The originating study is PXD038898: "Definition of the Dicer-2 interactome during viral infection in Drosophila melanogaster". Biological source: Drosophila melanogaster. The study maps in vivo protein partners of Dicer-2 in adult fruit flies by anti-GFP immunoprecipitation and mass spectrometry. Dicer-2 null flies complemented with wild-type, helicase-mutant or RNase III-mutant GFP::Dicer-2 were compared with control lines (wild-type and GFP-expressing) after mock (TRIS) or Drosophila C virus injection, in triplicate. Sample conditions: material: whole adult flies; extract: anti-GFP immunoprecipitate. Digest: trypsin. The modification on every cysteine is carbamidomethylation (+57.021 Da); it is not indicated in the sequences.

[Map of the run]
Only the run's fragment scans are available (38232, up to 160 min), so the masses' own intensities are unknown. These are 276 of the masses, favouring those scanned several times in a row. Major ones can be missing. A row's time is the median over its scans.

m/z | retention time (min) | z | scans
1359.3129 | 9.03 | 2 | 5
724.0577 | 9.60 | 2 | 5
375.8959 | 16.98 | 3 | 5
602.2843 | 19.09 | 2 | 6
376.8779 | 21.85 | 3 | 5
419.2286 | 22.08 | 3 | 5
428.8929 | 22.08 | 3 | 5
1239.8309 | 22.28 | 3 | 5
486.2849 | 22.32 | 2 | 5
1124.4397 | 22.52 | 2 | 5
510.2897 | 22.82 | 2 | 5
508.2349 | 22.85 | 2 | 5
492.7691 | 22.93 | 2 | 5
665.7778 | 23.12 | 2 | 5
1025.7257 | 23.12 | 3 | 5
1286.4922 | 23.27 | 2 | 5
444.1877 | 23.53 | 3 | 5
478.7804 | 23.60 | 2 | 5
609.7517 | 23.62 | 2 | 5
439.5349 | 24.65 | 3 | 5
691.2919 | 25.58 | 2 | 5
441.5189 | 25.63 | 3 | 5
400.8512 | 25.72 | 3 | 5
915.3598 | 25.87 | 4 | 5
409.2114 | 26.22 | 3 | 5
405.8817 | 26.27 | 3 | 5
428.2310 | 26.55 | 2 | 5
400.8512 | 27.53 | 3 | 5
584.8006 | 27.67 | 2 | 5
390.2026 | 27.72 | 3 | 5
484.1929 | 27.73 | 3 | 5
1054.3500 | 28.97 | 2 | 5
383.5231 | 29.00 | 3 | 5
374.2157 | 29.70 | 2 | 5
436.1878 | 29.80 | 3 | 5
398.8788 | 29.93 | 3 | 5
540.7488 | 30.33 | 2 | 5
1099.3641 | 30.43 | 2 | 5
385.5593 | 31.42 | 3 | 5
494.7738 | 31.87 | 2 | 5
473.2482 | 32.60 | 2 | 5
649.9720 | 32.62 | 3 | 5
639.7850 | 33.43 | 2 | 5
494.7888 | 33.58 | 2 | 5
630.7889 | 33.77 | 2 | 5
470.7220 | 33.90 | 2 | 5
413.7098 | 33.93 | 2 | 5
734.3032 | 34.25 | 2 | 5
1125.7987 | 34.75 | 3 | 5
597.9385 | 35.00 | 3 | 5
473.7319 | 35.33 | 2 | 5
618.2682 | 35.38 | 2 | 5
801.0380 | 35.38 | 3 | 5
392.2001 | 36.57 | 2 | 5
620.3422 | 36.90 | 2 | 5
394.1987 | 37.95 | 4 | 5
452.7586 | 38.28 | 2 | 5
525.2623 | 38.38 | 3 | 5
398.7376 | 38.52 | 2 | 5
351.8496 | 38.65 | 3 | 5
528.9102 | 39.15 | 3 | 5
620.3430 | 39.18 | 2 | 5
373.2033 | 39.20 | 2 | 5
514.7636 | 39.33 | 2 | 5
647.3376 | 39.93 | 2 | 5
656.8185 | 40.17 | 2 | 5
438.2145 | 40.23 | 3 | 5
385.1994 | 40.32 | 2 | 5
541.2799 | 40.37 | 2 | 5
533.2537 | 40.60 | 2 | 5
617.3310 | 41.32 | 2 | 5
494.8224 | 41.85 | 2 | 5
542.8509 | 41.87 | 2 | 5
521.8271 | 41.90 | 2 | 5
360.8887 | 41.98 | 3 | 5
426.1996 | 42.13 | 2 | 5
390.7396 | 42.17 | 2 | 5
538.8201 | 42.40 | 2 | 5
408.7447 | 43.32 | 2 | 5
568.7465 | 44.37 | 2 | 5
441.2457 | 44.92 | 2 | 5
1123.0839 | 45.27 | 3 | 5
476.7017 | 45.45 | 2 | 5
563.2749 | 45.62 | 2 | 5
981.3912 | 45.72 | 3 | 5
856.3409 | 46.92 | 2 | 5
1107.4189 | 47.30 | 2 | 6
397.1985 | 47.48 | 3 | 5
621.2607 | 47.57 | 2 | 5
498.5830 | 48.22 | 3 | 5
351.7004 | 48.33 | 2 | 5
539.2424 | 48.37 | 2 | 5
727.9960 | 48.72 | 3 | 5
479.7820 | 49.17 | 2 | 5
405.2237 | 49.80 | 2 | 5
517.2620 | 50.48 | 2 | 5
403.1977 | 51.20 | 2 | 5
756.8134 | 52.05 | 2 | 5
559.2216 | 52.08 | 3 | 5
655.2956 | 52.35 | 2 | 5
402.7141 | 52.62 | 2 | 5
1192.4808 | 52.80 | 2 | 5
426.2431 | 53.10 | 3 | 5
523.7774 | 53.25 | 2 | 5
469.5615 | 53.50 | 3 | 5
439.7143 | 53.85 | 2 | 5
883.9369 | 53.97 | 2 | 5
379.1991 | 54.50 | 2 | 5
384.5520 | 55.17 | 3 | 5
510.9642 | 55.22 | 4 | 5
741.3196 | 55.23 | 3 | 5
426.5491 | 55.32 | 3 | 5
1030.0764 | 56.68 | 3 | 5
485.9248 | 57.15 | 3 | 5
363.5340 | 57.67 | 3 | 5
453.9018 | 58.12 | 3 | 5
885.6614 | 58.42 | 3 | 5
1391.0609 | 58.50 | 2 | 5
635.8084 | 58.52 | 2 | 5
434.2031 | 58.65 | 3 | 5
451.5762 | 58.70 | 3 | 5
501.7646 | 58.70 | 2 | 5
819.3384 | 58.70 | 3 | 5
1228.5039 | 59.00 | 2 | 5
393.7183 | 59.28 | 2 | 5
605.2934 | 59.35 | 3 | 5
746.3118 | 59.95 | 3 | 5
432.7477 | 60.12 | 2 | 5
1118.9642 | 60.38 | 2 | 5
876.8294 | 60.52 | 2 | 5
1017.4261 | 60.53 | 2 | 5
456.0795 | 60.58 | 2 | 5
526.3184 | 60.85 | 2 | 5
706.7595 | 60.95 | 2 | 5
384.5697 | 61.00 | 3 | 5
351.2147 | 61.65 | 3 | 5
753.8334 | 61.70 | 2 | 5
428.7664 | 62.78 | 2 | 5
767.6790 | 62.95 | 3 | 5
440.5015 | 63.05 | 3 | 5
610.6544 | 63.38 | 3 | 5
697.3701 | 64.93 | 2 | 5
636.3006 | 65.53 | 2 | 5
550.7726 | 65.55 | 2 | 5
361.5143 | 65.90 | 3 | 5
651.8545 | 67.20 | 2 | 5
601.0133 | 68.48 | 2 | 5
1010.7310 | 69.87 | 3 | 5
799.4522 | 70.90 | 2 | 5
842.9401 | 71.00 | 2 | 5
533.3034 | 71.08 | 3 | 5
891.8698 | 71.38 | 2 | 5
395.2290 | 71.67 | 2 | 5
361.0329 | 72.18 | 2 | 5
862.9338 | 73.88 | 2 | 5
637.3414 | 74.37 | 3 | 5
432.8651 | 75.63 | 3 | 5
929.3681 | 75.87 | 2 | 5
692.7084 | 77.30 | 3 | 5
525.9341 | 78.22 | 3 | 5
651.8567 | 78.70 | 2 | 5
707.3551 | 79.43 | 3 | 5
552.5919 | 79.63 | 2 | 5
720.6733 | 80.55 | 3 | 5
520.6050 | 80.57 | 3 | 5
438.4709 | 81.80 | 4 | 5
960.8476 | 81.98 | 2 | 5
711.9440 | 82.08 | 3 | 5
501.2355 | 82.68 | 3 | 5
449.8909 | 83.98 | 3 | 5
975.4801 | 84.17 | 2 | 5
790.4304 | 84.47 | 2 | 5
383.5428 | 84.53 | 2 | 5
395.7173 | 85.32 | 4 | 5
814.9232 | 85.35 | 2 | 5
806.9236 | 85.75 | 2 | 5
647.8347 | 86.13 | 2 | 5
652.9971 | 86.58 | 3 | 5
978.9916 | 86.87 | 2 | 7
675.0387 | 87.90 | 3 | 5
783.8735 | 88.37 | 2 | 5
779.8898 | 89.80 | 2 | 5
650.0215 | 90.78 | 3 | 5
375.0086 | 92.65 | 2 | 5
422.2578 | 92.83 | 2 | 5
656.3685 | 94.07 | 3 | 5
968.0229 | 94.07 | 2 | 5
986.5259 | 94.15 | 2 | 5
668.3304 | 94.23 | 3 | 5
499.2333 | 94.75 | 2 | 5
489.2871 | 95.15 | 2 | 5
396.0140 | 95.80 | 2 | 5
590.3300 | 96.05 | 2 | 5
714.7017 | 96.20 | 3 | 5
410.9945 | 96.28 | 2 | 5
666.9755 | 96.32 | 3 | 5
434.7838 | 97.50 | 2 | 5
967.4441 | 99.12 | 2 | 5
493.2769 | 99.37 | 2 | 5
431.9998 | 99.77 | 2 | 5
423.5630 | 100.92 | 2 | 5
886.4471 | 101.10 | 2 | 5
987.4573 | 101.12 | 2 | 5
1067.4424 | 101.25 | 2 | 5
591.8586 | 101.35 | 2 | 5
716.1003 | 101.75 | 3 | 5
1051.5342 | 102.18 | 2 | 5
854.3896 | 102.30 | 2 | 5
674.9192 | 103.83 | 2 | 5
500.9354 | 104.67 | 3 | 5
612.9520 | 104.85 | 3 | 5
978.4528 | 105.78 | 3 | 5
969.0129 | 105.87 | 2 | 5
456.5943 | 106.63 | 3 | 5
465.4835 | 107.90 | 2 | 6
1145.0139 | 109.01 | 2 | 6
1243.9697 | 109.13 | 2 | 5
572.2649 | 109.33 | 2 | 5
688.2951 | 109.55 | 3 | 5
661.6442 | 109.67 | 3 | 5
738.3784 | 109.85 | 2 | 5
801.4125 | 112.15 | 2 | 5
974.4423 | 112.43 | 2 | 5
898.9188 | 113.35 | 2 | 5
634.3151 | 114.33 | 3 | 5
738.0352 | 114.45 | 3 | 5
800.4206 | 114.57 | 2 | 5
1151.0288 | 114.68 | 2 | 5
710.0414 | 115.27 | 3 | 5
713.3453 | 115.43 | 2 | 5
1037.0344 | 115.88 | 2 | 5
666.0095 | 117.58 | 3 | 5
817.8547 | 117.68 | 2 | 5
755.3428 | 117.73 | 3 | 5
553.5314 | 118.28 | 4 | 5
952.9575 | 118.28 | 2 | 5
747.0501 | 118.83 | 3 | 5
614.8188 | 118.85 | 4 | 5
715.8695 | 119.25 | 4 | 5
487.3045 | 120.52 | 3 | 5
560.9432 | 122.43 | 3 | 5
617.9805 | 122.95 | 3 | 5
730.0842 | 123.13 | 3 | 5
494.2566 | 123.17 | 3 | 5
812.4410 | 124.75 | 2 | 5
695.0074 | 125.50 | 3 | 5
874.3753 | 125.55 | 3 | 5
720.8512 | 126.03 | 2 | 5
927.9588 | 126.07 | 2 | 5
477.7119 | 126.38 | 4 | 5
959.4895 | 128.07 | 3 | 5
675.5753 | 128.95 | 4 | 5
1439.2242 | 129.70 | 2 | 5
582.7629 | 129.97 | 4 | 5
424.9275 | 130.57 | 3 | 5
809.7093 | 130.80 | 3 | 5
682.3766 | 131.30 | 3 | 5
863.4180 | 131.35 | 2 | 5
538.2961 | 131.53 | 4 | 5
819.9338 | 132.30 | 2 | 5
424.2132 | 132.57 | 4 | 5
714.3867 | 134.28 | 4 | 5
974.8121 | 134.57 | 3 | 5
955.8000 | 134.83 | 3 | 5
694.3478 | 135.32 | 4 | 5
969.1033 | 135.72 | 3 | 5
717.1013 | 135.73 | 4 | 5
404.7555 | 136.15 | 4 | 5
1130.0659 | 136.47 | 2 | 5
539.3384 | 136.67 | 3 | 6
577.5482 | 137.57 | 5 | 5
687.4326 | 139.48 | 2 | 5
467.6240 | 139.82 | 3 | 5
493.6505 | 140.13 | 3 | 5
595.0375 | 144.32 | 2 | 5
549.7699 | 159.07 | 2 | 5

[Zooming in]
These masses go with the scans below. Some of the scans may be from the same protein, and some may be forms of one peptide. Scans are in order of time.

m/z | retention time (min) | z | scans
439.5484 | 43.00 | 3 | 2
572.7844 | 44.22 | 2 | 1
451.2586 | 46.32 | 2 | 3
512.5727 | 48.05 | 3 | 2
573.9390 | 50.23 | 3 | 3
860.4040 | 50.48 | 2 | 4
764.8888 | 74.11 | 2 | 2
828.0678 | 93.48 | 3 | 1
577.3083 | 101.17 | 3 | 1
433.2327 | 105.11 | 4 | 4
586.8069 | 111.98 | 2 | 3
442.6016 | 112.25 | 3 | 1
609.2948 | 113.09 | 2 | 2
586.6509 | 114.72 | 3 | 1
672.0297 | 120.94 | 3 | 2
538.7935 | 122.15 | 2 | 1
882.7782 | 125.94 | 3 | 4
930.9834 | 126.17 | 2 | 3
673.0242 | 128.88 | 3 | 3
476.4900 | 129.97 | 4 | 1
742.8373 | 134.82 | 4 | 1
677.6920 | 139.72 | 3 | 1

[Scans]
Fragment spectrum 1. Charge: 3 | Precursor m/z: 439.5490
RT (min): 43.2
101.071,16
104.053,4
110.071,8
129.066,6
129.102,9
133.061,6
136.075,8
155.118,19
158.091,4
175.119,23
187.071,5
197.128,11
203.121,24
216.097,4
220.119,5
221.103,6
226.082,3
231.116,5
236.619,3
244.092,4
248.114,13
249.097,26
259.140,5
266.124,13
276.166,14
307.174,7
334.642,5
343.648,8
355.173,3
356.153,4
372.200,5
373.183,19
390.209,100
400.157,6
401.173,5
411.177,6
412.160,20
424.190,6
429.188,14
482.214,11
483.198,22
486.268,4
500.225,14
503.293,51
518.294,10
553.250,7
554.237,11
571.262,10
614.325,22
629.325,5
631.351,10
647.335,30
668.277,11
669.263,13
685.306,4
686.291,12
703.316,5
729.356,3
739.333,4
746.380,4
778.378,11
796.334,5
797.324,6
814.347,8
Peak annotations: 101.071 -> a1+, 110.071 -> imm H, 136.075 -> imm Y, 158.091 -> y1-NH3+, 175.119 -> y1+, 187.071 -> AD internal, 216.097 -> NT internal, 244.092 -> DQ internal, 248.114 -> b2-H2O+, 249.097 -> b2-NH3+, 259.140 -> y2-NH3+, 266.124 -> b2+, 276.166 -> y2+, 307.174 -> y5-H2O++, 334.642 -> b6-H2O++, 343.648 -> b6++, 372.200 -> y3-H2O+, 373.183 -> y3-NH3+, 390.209 -> y3+, 411.177 -> b3-H2O+, 412.160 -> b3-NH3+, 429.188 -> b3+, 482.214 -> b4-H2O+, 483.198 -> b4-NH3+, 486.268 -> y4-NH3+, 500.225 -> b4+, 503.293 -> y4+, 553.250 -> b5-H2O+, 554.237 -> b5-NH3+, 571.262 -> b5+, 614.325 -> y5-NH3+, 631.351 -> y5+, 668.277 -> b6-H2O+, 669.263 -> b6-NH3+, 686.291 -> b6+, 729.356 -> y6-NH3+, 746.380 -> y6+, 796.334 -> b7-H2O+, 797.324 -> b7-NH3+, 814.347 -> b7+
Peptide candidates:
* QHYAADQINTR - very high
Source protein: Spectrin alpha chain (alpha-Spec, P13395)

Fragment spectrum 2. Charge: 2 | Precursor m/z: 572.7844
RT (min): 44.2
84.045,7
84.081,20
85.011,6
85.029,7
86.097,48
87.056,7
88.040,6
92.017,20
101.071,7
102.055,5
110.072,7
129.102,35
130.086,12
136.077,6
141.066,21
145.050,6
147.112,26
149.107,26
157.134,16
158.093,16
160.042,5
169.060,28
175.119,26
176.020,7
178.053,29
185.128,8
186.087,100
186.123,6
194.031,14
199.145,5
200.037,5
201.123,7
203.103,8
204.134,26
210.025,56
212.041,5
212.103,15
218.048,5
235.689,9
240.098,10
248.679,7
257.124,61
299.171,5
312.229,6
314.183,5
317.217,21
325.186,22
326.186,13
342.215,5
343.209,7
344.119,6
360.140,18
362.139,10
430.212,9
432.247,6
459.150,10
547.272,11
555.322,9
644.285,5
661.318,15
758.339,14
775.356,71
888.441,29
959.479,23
Peak annotations: 84.081 -> imm K-NH3, 86.097 -> imm L/I, 87.056 -> imm N, 88.040 -> imm D, 129.102 -> y1-H2O+, 130.086 -> y1-NH3+, 147.112 -> y1+, 157.134 -> AL-CO internal, 158.093 -> a2+, 169.060 -> b2-NH3+, 185.128 -> AL internal, 186.087 -> b2+, 186.123 -> y2-H2O+, 204.134 -> y2+, 240.098 -> b3-NH3+, 257.124 -> b3+, 299.171 -> NAL internal, 317.217 -> y3+, 344.119 -> NND internal, 432.247 -> y4+, 547.272 -> y5+, 644.285 -> y6-NH3+, 661.318 -> y6+, 775.356 -> y7+, 888.441 -> y8+, 959.479 -> y9+
Peptide candidates:
* ANALNNDDLGK - very high
Source protein: Spectrin alpha chain (alpha-Spec, P13395)

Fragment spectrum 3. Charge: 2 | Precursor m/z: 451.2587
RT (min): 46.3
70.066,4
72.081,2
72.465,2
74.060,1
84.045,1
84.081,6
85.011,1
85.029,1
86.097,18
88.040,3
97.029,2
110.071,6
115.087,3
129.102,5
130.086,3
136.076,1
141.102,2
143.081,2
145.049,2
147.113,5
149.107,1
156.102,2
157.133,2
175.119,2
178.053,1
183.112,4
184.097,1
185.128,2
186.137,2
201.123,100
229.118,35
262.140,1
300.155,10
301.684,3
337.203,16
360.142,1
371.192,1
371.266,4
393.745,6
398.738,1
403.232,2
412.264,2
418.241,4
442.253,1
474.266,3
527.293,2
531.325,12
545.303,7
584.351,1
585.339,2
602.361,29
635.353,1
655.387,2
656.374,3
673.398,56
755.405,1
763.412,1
Peak annotations: 84.081 -> imm K-NH3, 86.097 -> imm L/I, 88.040 -> a1+, 115.087 -> AA-CO internal, 129.102 -> y1-H2O+, 130.086 -> y1-NH3+, 143.081 -> AA internal, 147.113 -> y1+, 157.133 -> LA-CO internal, 185.128 -> LA internal, 201.123 -> a2+, 229.118 -> b2+, 262.140 -> y2+, 300.155 -> b3+, 301.684 -> y5++, 337.203 -> y6++, 371.192 -> b4+, 393.745 -> y7++, 412.264 -> AALR internal, 418.241 -> y3+, 442.253 -> prec-H2O++, 531.325 -> y4+, 584.351 -> y5-H2O+, 585.339 -> y5-NH3+, 602.361 -> y5+, 655.387 -> y6-H2O+, 656.374 -> y6-NH3+, 673.398 -> y6+, 755.405 -> b7+
Peptide candidates:
* DLAALRDK - very high
Source protein: Spectrin alpha chain (alpha-Spec, P13395)

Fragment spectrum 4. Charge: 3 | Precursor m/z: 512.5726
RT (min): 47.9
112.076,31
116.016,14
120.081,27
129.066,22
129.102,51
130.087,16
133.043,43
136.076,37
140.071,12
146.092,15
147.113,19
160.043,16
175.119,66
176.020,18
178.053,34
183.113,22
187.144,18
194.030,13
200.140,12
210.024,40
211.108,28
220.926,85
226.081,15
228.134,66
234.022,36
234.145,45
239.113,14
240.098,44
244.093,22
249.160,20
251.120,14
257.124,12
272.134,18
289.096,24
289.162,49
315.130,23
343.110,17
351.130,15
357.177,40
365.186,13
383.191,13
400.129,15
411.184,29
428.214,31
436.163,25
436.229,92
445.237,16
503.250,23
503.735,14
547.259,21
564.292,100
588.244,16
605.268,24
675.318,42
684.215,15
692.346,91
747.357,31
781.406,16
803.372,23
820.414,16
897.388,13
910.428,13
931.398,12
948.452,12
Peak annotations: 120.081 -> imm F, 133.043 -> imm C(cam), 175.119 -> y1+, 200.140 -> a2+, 211.108 -> b2-NH3+, 226.081 -> NE-H2O internal, 228.134 -> b2+, 244.093 -> NE internal, 257.124 -> QQ internal, 272.134 -> y2-NH3+, 289.096 -> CQ internal, 289.162 -> y2+, 315.130 -> NEA internal, 357.177 -> b3+, 411.184 -> b4-NH3+, 428.214 -> b4+, 436.229 -> y3+, 547.259 -> y4-NH3+, 564.292 -> y4+, 588.244 -> b5+, 675.318 -> y5-NH3+, 692.346 -> y5+, 803.372 -> y6-NH3+, 820.414 -> y6+
Peptide candidates:
* LNEACQQQQFNR - very high
Source protein: Spectrin alpha chain (alpha-Spec, P13395)

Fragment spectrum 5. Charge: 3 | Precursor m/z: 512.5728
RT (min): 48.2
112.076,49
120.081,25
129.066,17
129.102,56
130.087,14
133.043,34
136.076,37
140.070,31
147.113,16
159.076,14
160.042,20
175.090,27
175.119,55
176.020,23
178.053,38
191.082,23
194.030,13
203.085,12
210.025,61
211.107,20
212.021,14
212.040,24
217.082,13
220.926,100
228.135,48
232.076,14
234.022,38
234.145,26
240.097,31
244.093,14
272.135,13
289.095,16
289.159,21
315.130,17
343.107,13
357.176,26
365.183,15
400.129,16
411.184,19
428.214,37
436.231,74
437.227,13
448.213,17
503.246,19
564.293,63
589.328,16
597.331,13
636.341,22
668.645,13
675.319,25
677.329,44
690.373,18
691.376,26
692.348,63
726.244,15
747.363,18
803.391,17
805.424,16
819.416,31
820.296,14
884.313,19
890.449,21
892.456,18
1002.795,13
The same precursor as scan 4 and at about the same time. The peaks in common include scan 4's b2+, b3+, b4+, y1+, y2+, y3+, y4+ and y5+.
Peak annotations: 120.081 -> imm F, 133.043 -> imm C(cam), 175.119 -> y1+, 211.107 -> b2-NH3+, 228.135 -> b2+, 272.135 -> y2-NH3+, 289.159 -> y2+, 315.130 -> NEA internal, 357.176 -> b3+, 411.184 -> b4-NH3+, 428.214 -> b4+, 436.231 -> y3+, 564.293 -> y4+, 675.319 -> y5-NH3+, 692.348 -> y5+
Peptide candidates:
* LNEACQQQQFNR - very high
Source protein: Spectrin alpha chain (alpha-Spec, P13395)

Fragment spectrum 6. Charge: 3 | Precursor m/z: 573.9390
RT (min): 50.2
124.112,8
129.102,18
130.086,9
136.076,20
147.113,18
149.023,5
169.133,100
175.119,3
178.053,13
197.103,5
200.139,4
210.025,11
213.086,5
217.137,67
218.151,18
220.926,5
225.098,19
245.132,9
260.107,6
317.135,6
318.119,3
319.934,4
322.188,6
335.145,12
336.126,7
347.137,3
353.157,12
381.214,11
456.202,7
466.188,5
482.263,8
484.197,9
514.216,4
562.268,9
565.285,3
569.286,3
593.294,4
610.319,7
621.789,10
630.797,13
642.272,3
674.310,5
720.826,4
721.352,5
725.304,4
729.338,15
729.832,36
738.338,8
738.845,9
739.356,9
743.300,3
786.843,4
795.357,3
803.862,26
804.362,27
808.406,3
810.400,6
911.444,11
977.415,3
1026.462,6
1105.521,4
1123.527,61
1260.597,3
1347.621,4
Peak annotations: 129.102 -> y1-H2O+, 130.086 -> y1-NH3+, 136.076 -> imm Y, 147.113 -> y1+, 197.103 -> SH-CO internal, 200.139 -> y2-H2O+, 213.086 -> PD internal, 217.137 -> a2+, 218.151 -> y2+, 225.098 -> SH internal, 245.132 -> b2+, 260.107 -> MQ internal, 335.145 -> QSH-H2O internal, 347.137 -> MQS internal, 353.157 -> QSH internal, 381.214 -> y3+, 482.263 -> y4+, 484.197 -> MQSH internal, 514.216 -> PDTAE internal, 562.268 -> y10++, 593.294 -> y5-NH3+, 610.319 -> y5+, 621.789 -> y11-H2O++, 630.797 -> y11++, 642.272 -> PDTAEQ internal, 674.310 -> y12++, 721.352 -> y6-H2O+, 729.338 -> y13-H2O++, 729.832 -> y13-NH3++, 738.338 -> y13++, 738.845 -> y13++ isotope, 739.356 -> y6+, 795.357 -> y14-NH3++, 803.862 -> y14++, 804.362 -> y14++ isotope, 810.400 -> y7+, 911.444 -> y8+, 1026.462 -> y9+, 1105.521 -> y10-H2O+, 1123.527 -> y10+, 1260.597 -> y11+, 1347.621 -> y12+
Peptide candidates:
* LMQSHPDTAEQTYAK - very high
Source protein: Spectrin alpha chain (alpha-Spec, P13395)

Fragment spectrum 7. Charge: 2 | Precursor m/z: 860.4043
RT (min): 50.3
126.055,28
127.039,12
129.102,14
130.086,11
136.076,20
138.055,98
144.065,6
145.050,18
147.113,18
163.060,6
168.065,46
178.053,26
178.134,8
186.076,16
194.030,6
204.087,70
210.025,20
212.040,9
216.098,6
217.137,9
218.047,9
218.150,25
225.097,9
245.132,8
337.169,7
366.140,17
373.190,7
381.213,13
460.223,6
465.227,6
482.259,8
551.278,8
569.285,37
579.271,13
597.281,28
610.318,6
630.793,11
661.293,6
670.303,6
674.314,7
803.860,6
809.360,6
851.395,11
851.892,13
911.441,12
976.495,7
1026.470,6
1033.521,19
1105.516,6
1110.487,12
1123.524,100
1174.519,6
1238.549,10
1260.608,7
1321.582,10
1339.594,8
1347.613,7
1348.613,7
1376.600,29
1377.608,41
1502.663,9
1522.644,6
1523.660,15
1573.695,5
Same neutral mass as scan 6, at another charge and at about the same time. Recurring here: that scan's y5+, y8+, y9+, y10+, y11++, y12+, y12++ and y14++.
Peak annotations: 129.102 -> y1-H2O+, 130.086 -> y1-NH3+, 136.076 -> imm Y, 147.113 -> y1+, 216.098 -> QS internal, 217.137 -> a2+, 218.150 -> y2+, 225.097 -> SH internal, 245.132 -> b2+, 373.190 -> b3+, 381.213 -> y3+, 460.223 -> b4+, 482.259 -> y4+, 569.285 -> a5+, 579.271 -> b5-H2O+, 597.281 -> b5+, 610.318 -> y5+, 630.793 -> y11++, 661.293 -> b12-H2O++, 670.303 -> b12++, 674.314 -> y12++, 803.860 -> y14++, 809.360 -> b7+, 851.395 -> prec-H2O++, 851.892 -> prec-NH3++, 911.441 -> y8+, 1026.470 -> y9+, 1105.516 -> y10-H2O+, 1110.487 -> b10+, 1123.524 -> y10+, 1238.549 -> b11+, 1321.582 -> b12-H2O+, 1339.594 -> b12+, 1347.613 -> y12+, 1348.613 -> y12+ isotope, 1502.663 -> b13+, 1573.695 -> b14+
Peptide candidates:
* LMQSHPDTAEQTYAK - very high
Source protein: Spectrin alpha chain (alpha-Spec, P13395)

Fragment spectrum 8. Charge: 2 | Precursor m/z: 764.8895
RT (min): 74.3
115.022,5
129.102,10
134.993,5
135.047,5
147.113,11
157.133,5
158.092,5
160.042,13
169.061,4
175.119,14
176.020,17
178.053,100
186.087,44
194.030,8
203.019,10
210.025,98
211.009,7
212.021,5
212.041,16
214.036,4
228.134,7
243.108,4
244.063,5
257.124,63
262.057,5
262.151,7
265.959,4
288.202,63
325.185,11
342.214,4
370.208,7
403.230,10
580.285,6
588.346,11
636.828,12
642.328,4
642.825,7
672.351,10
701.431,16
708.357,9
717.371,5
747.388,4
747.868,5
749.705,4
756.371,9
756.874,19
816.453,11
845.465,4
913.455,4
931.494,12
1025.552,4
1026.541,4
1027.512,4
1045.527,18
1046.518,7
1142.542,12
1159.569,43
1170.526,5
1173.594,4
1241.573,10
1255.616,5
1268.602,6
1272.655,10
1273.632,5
Against scan 2, the neutral mass is about 384.21 Da heavier. Shared peaks include scan 2's b2+ and b3+. Shifted by that mass: scan 2's y2+ to 588.346 (y5+ here), y3+ to 701.431 (y6+ here), y4+ to 816.453 (y7+ here), y6+ to 1045.527 (y9+ here), y7+ to 1159.569 (y10+ here).
Peak annotations: 158.092 -> a2+, 169.061 -> b2-NH3+, 175.119 -> y1+, 186.087 -> b2+, 228.134 -> LN internal, 257.124 -> b3+, 288.202 -> y2+, 342.214 -> a4+, 370.208 -> b4+, 403.230 -> y3+, 580.285 -> y10++, 588.346 -> y5+, 636.828 -> y11++, 672.351 -> y12++, 701.431 -> y6+, 756.371 -> prec-NH3++, 816.453 -> y7+, 1027.512 -> y9-H2O+, 1045.527 -> y9+, 1142.542 -> y10-NH3+, 1159.569 -> y10+, 1241.573 -> b12+, 1255.616 -> y11-NH3+, 1272.655 -> y11+
Peptide candidates:
* ANALNNDDLGKDLR - very high
Source protein: Spectrin alpha chain (alpha-Spec, P13395)

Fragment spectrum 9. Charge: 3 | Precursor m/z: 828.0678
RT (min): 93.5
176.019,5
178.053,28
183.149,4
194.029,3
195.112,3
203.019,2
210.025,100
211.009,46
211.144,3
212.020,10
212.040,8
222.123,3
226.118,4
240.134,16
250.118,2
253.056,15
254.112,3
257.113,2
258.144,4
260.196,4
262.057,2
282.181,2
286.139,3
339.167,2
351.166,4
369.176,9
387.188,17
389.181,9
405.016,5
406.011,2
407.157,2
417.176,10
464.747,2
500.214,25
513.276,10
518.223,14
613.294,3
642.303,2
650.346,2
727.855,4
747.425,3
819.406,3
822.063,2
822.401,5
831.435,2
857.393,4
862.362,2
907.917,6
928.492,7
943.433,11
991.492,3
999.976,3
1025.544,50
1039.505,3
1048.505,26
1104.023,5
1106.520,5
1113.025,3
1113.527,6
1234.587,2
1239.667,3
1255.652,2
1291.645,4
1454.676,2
Peak annotations: 240.134 -> b2-H2O+, 258.144 -> b2+, 260.196 -> y2+, 282.181 -> PIA internal, 369.176 -> b3-H2O+, 387.188 -> b3+, 650.346 -> b6-H2O+, 727.855 -> y13++, 747.425 -> y7+, 822.063 -> prec-H2O+++, 822.401 -> prec-H2O+++ isotope, 857.393 -> y16++, 907.917 -> y17++, 943.433 -> y18++, 991.492 -> y9+, 999.976 -> y19++, 1039.505 -> y20-H2O++, 1048.505 -> y20++, 1104.023 -> y21-H2O++, 1106.520 -> y10+, 1113.025 -> y21++, 1113.527 -> y21++ isotope, 1291.645 -> y12+
Peptide candidates:
* EKEPIATGSDYGKDEDSSEALLK - very high
Source protein: Spectrin alpha chain (alpha-Spec, P13395)

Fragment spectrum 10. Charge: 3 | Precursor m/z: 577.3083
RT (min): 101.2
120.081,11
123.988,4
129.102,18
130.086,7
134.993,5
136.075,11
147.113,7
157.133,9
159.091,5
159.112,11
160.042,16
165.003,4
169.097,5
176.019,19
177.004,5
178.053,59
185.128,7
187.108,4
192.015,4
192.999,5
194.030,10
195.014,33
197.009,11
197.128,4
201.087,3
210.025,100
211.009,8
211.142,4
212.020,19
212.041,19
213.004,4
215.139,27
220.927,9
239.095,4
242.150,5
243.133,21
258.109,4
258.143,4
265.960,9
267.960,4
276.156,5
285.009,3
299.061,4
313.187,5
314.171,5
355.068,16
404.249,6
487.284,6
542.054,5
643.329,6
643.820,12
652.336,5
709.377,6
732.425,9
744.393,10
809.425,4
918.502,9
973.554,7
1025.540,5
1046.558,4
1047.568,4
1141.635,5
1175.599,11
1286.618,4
Peak annotations: 129.102 -> y1-H2O+, 130.086 -> y1-NH3+, 147.113 -> y1+, 159.091 -> imm W, 215.139 -> a2+, 243.133 -> b2+, 258.143 -> y2-H2O+, 276.156 -> y2+, 313.187 -> ALQ internal, 314.171 -> b3+, 404.249 -> y3+, 643.329 -> y10-H2O++, 643.820 -> y10-NH3++, 652.336 -> y10++, 732.425 -> y6+, 744.393 -> y12++, 918.502 -> y7+, 1046.558 -> y8+, 1047.568 -> y8+ isotope, 1175.599 -> y9+
Peptide candidates:
* LEALQEQWNTLKEK - very high
Source protein: Spectrin alpha chain (alpha-Spec, P13395)

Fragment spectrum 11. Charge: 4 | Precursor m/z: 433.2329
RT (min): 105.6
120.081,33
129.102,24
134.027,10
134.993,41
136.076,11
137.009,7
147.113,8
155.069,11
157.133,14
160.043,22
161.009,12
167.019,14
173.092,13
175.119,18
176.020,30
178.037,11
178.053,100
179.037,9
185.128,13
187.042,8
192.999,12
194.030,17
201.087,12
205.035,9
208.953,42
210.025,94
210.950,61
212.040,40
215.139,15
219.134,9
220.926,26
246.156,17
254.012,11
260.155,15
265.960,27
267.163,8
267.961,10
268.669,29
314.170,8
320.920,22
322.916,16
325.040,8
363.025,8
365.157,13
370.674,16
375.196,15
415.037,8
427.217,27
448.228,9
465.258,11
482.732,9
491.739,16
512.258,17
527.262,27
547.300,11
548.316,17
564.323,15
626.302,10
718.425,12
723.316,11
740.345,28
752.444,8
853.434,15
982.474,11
Peak annotations: 175.119 -> y1+, 246.156 -> y2+, 314.170 -> LAE internal, 370.674 -> y6++, 375.196 -> y3+, 427.217 -> y7++, 448.228 -> b4-NH3+, 465.258 -> b4+, 482.732 -> y8-H2O++, 491.739 -> y8++, 512.258 -> y4+, 527.262 -> y9++, 547.300 -> b5-NH3+, 564.323 -> b5+, 626.302 -> y5+, 723.316 -> y6-NH3+, 740.345 -> y6+, 853.434 -> y7+, 982.474 -> y8+
Peptide candidates:
* KHQAVLAEINNHEAR - very high
Source protein: Spectrin alpha chain (alpha-Spec, P13395)

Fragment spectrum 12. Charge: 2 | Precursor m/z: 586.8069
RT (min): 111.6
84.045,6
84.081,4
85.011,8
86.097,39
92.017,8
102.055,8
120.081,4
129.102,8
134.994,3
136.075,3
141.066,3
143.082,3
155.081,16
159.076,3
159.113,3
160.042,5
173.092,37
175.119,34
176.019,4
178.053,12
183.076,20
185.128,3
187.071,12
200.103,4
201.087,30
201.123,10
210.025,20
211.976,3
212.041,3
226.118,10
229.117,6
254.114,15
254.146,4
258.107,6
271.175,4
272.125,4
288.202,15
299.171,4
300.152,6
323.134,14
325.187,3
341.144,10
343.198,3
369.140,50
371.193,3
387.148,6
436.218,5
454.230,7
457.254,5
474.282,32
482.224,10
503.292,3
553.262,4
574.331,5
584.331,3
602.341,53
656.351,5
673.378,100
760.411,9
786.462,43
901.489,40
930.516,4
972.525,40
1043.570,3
Peak annotations: 84.045 -> imm E-H2O, 86.097 -> imm L/I, 102.055 -> a1+, 143.082 -> AA internal, 159.076 -> AD-CO internal, 173.092 -> a2+, 175.119 -> y1+, 183.076 -> b2-H2O+, 185.128 -> LA internal, 187.071 -> AD internal, 200.103 -> AQ internal, 201.087 -> b2+, 201.123 -> DL-CO internal, 229.117 -> DL internal, 254.114 -> b3-H2O+, 258.107 -> AAD internal, 271.175 -> y2-NH3+, 272.125 -> b3+, 288.202 -> y2+, 369.140 -> b4-H2O+, 371.193 -> AADL internal, 387.148 -> b4+, 457.254 -> y3-NH3+, 474.282 -> y3+, 482.224 -> b5-H2O+, 553.262 -> b6-H2O+, 584.331 -> y4-H2O+, 602.341 -> y4+, 656.351 -> y5-NH3+, 673.378 -> y5+, 786.462 -> y6+, 901.489 -> y7+, 972.525 -> y8+, 1043.570 -> y9+
Peptide candidates:
* EAADLAQWIR - very high
Source protein: Spectrin alpha chain (alpha-Spec, P13395)

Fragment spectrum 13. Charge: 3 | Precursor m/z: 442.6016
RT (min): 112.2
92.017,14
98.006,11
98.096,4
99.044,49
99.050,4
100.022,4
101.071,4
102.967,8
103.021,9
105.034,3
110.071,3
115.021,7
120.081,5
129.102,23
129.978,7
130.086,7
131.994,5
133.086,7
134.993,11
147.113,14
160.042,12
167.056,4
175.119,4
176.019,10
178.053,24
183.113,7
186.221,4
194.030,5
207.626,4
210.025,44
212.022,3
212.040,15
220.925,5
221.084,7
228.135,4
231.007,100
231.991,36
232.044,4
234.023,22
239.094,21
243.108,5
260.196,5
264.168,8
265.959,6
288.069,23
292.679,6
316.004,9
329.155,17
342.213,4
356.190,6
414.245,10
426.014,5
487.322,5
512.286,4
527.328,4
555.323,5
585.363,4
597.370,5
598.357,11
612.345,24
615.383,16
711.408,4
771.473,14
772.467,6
Peak annotations: 101.071 -> imm Q, 129.102 -> y1-H2O+, 130.086 -> y1-NH3+, 147.113 -> y1+, 260.196 -> y2+, 329.155 -> b3+, 487.322 -> y4+, 527.328 -> a5+, 555.323 -> b5+, 598.357 -> y5-NH3+, 612.345 -> b6+, 615.383 -> y5+, 711.408 -> b7+, 771.473 -> y7+
Peptide candidates:
* GRDLIGVQNLIK - very high
Source protein: Spectrin alpha chain (alpha-Spec, P13395)

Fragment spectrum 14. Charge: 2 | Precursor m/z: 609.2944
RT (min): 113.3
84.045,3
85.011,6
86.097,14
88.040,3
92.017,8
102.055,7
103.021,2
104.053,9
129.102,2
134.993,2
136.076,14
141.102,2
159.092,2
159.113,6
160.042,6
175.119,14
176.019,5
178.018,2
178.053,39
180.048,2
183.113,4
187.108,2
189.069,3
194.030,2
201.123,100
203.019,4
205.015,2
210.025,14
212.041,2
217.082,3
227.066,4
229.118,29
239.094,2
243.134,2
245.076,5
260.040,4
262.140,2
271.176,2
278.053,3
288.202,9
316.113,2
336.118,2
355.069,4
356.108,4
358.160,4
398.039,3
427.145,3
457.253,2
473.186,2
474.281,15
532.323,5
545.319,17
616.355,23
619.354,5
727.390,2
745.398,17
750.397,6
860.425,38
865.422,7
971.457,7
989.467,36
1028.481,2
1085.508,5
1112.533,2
Peak annotations: 84.045 -> imm E-H2O, 86.097 -> imm L/I, 88.040 -> a1+, 102.055 -> imm E, 159.092 -> imm W, 175.119 -> y1+, 201.123 -> a2+, 217.082 -> ED-CO internal, 227.066 -> ED-H2O internal, 229.118 -> b2+, 243.134 -> LE internal, 245.076 -> ED internal, 271.176 -> y2-NH3+, 288.202 -> y2+, 316.113 -> DEA internal, 358.160 -> b3+, 457.253 -> y3-NH3+, 473.186 -> b4+, 474.281 -> y3+, 545.319 -> y4+, 616.355 -> y5+, 727.390 -> y6-H2O+, 745.398 -> y6+, 860.425 -> y7+, 971.457 -> y8-H2O+, 989.467 -> y8+
Peptide candidates:
* DLEDEAAWIR - very high
Source protein: Spectrin alpha chain (alpha-Spec, P13395)
Probable co-eluting peptide: MGYDMSPFIR (2+, m/z 608.78): 189.069 -> b2+, 532.323 -> y4+, 619.354 -> y5+, 750.397 -> y6+, 865.422 -> y7+, 1028.481 -> y8+, 1085.508 -> y9+

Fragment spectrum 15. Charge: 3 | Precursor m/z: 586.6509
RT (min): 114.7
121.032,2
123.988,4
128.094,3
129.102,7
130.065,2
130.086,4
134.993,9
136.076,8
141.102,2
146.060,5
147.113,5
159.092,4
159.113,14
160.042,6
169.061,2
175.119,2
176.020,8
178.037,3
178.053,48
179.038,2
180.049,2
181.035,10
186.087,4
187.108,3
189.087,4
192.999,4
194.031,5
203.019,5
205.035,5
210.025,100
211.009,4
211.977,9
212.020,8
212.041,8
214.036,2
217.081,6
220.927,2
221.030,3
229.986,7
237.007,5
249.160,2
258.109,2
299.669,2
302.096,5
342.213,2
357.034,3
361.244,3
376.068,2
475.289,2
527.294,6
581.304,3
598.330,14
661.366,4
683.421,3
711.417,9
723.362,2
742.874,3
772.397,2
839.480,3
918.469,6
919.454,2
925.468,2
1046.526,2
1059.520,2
Peak annotations: 129.102 -> y1-H2O+, 130.086 -> y1-NH3+, 147.113 -> y1+, 159.092 -> imm W, 299.669 -> b5++, 361.244 -> y3+, 475.289 -> y4+, 527.294 -> b4+, 581.304 -> b5-NH3+, 598.330 -> b5+, 661.366 -> y5+, 683.421 -> a6+, 711.417 -> b6+, 772.397 -> y6-NH3+, 839.480 -> b7+, 918.469 -> y7+, 1046.526 -> y8+
Peptide candidates:
* QRLEALQEQWNTLK via the M+1 peak - very high
Source protein: Spectrin alpha chain (alpha-Spec, P13395)

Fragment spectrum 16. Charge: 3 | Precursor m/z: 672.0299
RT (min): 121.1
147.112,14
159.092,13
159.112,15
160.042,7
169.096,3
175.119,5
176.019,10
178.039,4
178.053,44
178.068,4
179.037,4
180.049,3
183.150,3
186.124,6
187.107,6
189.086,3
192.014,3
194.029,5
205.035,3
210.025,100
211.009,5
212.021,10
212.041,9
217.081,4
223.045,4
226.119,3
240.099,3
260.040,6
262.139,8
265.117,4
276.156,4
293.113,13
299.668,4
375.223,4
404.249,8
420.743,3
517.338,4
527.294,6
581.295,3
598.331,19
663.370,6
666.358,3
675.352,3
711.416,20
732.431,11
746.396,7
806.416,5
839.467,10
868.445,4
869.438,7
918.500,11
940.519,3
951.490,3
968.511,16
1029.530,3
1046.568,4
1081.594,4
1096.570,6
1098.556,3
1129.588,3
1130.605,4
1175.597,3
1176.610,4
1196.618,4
Relative to scan 10, this peptide measures about 284.16 Da heavier. The peaks in common include that scan's y1+, y2+, y3+, y6+, y7+, y8+ and y9+. Moved by the same mass: scan 10's b2+ to 527.294 (b4+ here), b3+ to 598.331 (b5+ here).
Peak annotations: 147.112 -> y1+, 159.092 -> imm W, 276.156 -> y2+, 299.668 -> b5++, 404.249 -> y3+, 517.338 -> y4+, 527.294 -> b4+, 581.295 -> b5-NH3+, 598.331 -> b5+, 666.358 -> prec-NH3+++, 711.416 -> b6+, 732.431 -> y6+, 839.467 -> b7+, 918.500 -> y7+, 940.519 -> a8+, 951.490 -> b8-NH3+, 968.511 -> b8+, 1029.530 -> y8-NH3+, 1046.568 -> y8+, 1096.570 -> b9+, 1175.597 -> y9+, 1176.610 -> y9+ isotope
Peptide candidates:
* QRLEALQEQWNTLKEK - very high
Source protein: Spectrin alpha chain (alpha-Spec, P13395)

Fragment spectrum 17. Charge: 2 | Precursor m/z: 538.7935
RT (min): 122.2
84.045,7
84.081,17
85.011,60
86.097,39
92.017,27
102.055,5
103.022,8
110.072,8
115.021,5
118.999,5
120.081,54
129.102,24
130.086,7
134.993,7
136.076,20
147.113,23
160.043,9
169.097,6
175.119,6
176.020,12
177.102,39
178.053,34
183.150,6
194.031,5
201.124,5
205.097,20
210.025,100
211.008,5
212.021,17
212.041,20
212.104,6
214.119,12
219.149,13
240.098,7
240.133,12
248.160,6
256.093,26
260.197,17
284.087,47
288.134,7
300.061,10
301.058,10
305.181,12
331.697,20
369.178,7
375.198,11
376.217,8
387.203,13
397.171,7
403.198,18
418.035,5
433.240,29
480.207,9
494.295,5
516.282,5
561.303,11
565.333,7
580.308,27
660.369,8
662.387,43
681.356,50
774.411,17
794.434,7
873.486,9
Peak annotations: 84.045 -> a1+, 84.081 -> imm K-NH3, 86.097 -> imm L/I, 120.081 -> imm F, 129.102 -> y1-H2O+, 130.086 -> y1-NH3+, 136.076 -> imm Y, 147.113 -> y1+, 240.133 -> PAA internal, 260.197 -> y2+, 288.134 -> a3+, 331.697 -> y6++, 403.198 -> PAAY internal, 494.295 -> y4+, 516.282 -> PAAYI internal, 565.333 -> y5+, 662.387 -> y6+
Peptide candidates:
* [Gln->pyro-Glu]-QGFVPAAYIK - very high
Source protein: Spectrin alpha chain (alpha-Spec, P13395)

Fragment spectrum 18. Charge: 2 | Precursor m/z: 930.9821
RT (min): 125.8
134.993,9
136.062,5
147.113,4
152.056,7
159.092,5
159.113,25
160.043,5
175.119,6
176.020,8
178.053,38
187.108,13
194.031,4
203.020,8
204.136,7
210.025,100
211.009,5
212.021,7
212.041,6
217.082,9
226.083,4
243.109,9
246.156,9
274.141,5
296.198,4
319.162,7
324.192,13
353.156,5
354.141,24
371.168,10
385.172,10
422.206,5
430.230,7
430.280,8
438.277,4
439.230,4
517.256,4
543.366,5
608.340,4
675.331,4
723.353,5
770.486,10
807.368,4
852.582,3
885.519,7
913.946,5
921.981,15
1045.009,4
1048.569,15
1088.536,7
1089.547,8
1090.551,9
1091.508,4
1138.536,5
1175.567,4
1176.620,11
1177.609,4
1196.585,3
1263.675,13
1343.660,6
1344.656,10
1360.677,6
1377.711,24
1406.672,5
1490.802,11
Peak annotations: 175.119 -> y1+, 226.083 -> b2-NH3+, 243.109 -> b2+, 246.156 -> y2+, 353.156 -> b3-H2O+, 354.141 -> b3-NH3+, 371.168 -> b3+, 430.280 -> y4+, 543.366 -> y5+, 770.486 -> y7+, 885.519 -> y8+, 921.981 -> prec-H2O++, 1048.569 -> y9+, 1176.620 -> y10+, 1263.675 -> y11+, 1360.677 -> y12-NH3+, 1377.711 -> y12+, 1490.802 -> y13+
Peptide candidates:
* QNQINSQYDNLLALAR - very high
Source protein: Spectrin alpha chain (alpha-Spec, P13395)

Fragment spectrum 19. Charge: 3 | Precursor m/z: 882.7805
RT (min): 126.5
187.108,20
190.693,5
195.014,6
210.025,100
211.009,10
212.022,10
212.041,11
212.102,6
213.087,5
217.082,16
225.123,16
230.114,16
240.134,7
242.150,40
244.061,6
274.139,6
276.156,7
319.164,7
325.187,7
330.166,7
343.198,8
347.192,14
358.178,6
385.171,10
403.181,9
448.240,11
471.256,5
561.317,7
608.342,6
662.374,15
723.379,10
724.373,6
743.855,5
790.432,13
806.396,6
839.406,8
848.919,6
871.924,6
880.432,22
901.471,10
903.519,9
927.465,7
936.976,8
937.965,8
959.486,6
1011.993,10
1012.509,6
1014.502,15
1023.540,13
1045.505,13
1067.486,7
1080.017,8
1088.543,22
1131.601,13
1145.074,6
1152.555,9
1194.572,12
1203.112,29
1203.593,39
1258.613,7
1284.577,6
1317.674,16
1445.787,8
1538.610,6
Peak annotations: 212.102 -> QT-H2O internal, 225.123 -> b2-NH3+, 230.114 -> QT internal, 242.150 -> b2+, 276.156 -> y2+, 325.187 -> b3-H2O+, 330.166 -> y3-NH3+, 343.198 -> b3+, 347.192 -> y3+, 448.240 -> y4+, 471.256 -> b4+, 561.317 -> y5+, 662.374 -> y6+, 723.379 -> y12++, 790.432 -> y7+, 806.396 -> b13-H2O++, 901.471 -> y15++, 903.519 -> y8+, 1014.502 -> y17-NH3++, 1080.017 -> y18-NH3++, 1088.543 -> y18++, 1131.601 -> y10+, 1152.555 -> y19++, 1194.572 -> y20-NH3++, 1203.112 -> y20++, 1258.613 -> y21-NH3++, 1317.674 -> y11+, 1445.787 -> y12+
Peptide candidates:
* IQTQMQDLNEKWNNLQTLTAEK - very high
Source protein: Spectrin alpha chain (alpha-Spec, P13395)

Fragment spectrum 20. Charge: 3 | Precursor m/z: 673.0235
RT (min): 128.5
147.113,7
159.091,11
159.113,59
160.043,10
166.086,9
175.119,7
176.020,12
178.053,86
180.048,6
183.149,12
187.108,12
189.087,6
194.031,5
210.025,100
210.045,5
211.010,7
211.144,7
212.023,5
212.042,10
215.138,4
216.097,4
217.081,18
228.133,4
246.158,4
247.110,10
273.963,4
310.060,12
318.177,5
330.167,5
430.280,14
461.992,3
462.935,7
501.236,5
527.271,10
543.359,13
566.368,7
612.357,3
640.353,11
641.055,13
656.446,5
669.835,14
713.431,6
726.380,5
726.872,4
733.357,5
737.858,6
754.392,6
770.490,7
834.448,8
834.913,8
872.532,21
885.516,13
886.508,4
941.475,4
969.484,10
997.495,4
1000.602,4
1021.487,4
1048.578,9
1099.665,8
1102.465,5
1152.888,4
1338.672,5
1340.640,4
Compared with scan 18, this peptide measures about 156.10 Da heavier. Recurring here: scan 18's y1+, y2+, y4+, y5+, y7+, y8+ and y9+. Moved by the same mass: that scan's b3+ to 527.271 (b4+ here).
Peak annotations: 175.119 -> y1+, 246.158 -> y2+, 430.280 -> y4+, 527.271 -> b4+, 543.359 -> y5+, 612.357 -> a5+, 640.353 -> b5+, 656.446 -> y6+, 737.858 -> b12++, 754.392 -> b6+, 770.490 -> y7+, 885.516 -> y8+, 969.484 -> b8+, 1048.578 -> y9+
Peptide candidates:
* RQNQINSQYDNLLALAR - very high
Source protein: Spectrin alpha chain (alpha-Spec, P13395)

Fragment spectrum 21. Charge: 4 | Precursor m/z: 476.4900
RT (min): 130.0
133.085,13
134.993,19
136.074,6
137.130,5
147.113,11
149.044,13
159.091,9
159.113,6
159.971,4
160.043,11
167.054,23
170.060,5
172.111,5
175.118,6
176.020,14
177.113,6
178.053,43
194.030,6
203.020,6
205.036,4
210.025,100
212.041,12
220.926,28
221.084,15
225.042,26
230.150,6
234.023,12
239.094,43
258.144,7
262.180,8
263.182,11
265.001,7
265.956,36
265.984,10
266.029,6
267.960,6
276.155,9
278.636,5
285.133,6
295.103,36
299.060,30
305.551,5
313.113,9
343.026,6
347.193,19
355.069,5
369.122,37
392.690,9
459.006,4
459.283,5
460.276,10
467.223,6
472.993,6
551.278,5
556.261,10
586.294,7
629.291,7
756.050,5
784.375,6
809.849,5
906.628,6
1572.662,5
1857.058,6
Peak annotations: 147.113 -> y1+, 159.091 -> imm W, 258.144 -> y2-H2O+, 276.155 -> y2+, 278.636 -> b4++, 285.133 -> b2+, 347.193 -> y3+, 392.690 -> b6++, 460.276 -> y4+, 551.278 -> y9-H2O++, 556.261 -> b4+, 629.291 -> b10++, 784.375 -> b6+
Peptide candidates:
* FHRDIDETKDWIAEK - high
Source protein: Spectrin alpha chain (alpha-Spec, P13395)

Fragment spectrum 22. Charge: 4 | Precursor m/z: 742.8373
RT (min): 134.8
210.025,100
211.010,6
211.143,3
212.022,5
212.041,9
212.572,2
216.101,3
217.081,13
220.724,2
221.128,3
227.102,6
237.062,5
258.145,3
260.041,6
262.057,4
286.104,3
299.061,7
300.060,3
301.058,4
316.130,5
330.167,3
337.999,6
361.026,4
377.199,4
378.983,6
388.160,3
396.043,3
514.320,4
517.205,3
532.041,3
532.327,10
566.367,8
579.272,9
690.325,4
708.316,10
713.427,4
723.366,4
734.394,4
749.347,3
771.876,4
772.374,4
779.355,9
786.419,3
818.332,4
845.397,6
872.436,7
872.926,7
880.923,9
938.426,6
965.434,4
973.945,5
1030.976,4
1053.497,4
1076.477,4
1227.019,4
Peak annotations: 579.272 -> y4+, 690.325 -> b12++, 708.316 -> y5+, 771.876 -> b13++, 772.374 -> b13++ isotope, 779.355 -> y6+, 845.397 -> b14++, 880.923 -> b15++, 938.426 -> b16++, 965.434 -> b17-NH3++, 973.945 -> b17++, 1030.976 -> b18++
Peptide candidates:
* KQDLDDSLQAHQYFADANEAESWMR - high
Source protein: Spectrin alpha chain (alpha-Spec, P13395)

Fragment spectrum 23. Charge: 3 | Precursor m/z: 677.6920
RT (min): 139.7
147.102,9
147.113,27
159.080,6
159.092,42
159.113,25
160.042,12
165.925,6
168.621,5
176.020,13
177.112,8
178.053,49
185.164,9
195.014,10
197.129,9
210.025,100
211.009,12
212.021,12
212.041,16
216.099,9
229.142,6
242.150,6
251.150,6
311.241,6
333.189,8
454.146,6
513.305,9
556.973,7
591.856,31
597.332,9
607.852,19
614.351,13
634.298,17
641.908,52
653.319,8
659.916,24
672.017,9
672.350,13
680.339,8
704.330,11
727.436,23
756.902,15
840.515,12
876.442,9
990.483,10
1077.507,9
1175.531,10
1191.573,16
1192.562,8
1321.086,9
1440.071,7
Peak annotations: 147.113 -> y1+, 159.092 -> imm W, 333.189 -> y2+, 513.305 -> b5+, 597.332 -> b6-NH3+, 614.351 -> b6+, 634.298 -> y4+, 672.017 -> prec-NH3+++, 672.350 -> prec-NH3+++ isotope, 727.436 -> b7+, 756.902 -> b14++, 840.515 -> b8+, 876.442 -> y6+, 990.483 -> y7+, 1077.507 -> y8+, 1191.573 -> y9+
Peptide candidates:
* KGDVLTLLNSNNKDWWK - very high
Source protein: Spectrin alpha chain (alpha-Spec, P13395)

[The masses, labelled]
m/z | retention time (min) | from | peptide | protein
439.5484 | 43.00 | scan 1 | QHYAADQINTR | alpha-Spec
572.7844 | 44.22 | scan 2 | ANALNNDDLGK | alpha-Spec
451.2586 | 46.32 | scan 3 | DLAALRDK | alpha-Spec
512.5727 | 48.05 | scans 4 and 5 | LNEACQQQQFNR | alpha-Spec
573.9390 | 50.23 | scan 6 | LMQSHPDTAEQTYAK | alpha-Spec
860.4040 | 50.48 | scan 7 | LMQSHPDTAEQTYAK | alpha-Spec
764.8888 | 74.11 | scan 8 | ANALNNDDLGKDLR | alpha-Spec
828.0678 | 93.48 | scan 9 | EKEPIATGSDYGKDEDSSEALLK | alpha-Spec
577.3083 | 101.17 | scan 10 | LEALQEQWNTLKEK | alpha-Spec
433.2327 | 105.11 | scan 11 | KHQAVLAEINNHEAR | alpha-Spec
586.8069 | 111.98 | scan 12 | EAADLAQWIR | alpha-Spec
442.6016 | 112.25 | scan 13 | GRDLIGVQNLIK | alpha-Spec
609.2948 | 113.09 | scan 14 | DLEDEAAWIR | alpha-Spec
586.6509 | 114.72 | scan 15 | QRLEALQEQWNTLK via the M+1 peak | alpha-Spec
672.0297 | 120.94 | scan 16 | QRLEALQEQWNTLKEK | alpha-Spec
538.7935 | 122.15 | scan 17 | [Gln->pyro-Glu]-QGFVPAAYIK | alpha-Spec
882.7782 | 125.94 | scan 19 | IQTQMQDLNEKWNNLQTLTAEK | alpha-Spec
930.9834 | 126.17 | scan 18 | QNQINSQYDNLLALAR | alpha-Spec
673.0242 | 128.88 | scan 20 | RQNQINSQYDNLLALAR | alpha-Spec
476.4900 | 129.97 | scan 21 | FHRDIDETKDWIAEK | alpha-Spec
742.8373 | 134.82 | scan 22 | KQDLDDSLQAHQYFADANEAESWMR | alpha-Spec
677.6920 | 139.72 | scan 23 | KGDVLTLLNSNNKDWWK | alpha-Spec

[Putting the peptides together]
- Scans 1, 2, 3, 4, 5, 6, 7, 8, 9, 10, 11, 12, 13, 14, 15, 16, 17, 18, 19, 20, 21, 22 and 23: 21 peptides of Spectrin alpha chain (alpha-Spec, P13395). These scans cover residues 645-655, 677-688, 795-804, 816-842, 866-881, 886-933, 993-1009, 1016-1025, 1047-1063, 1081-1090, 1152-1173, 1186-1214, 1229-1236 and 1247-1261 of its 2415 residues.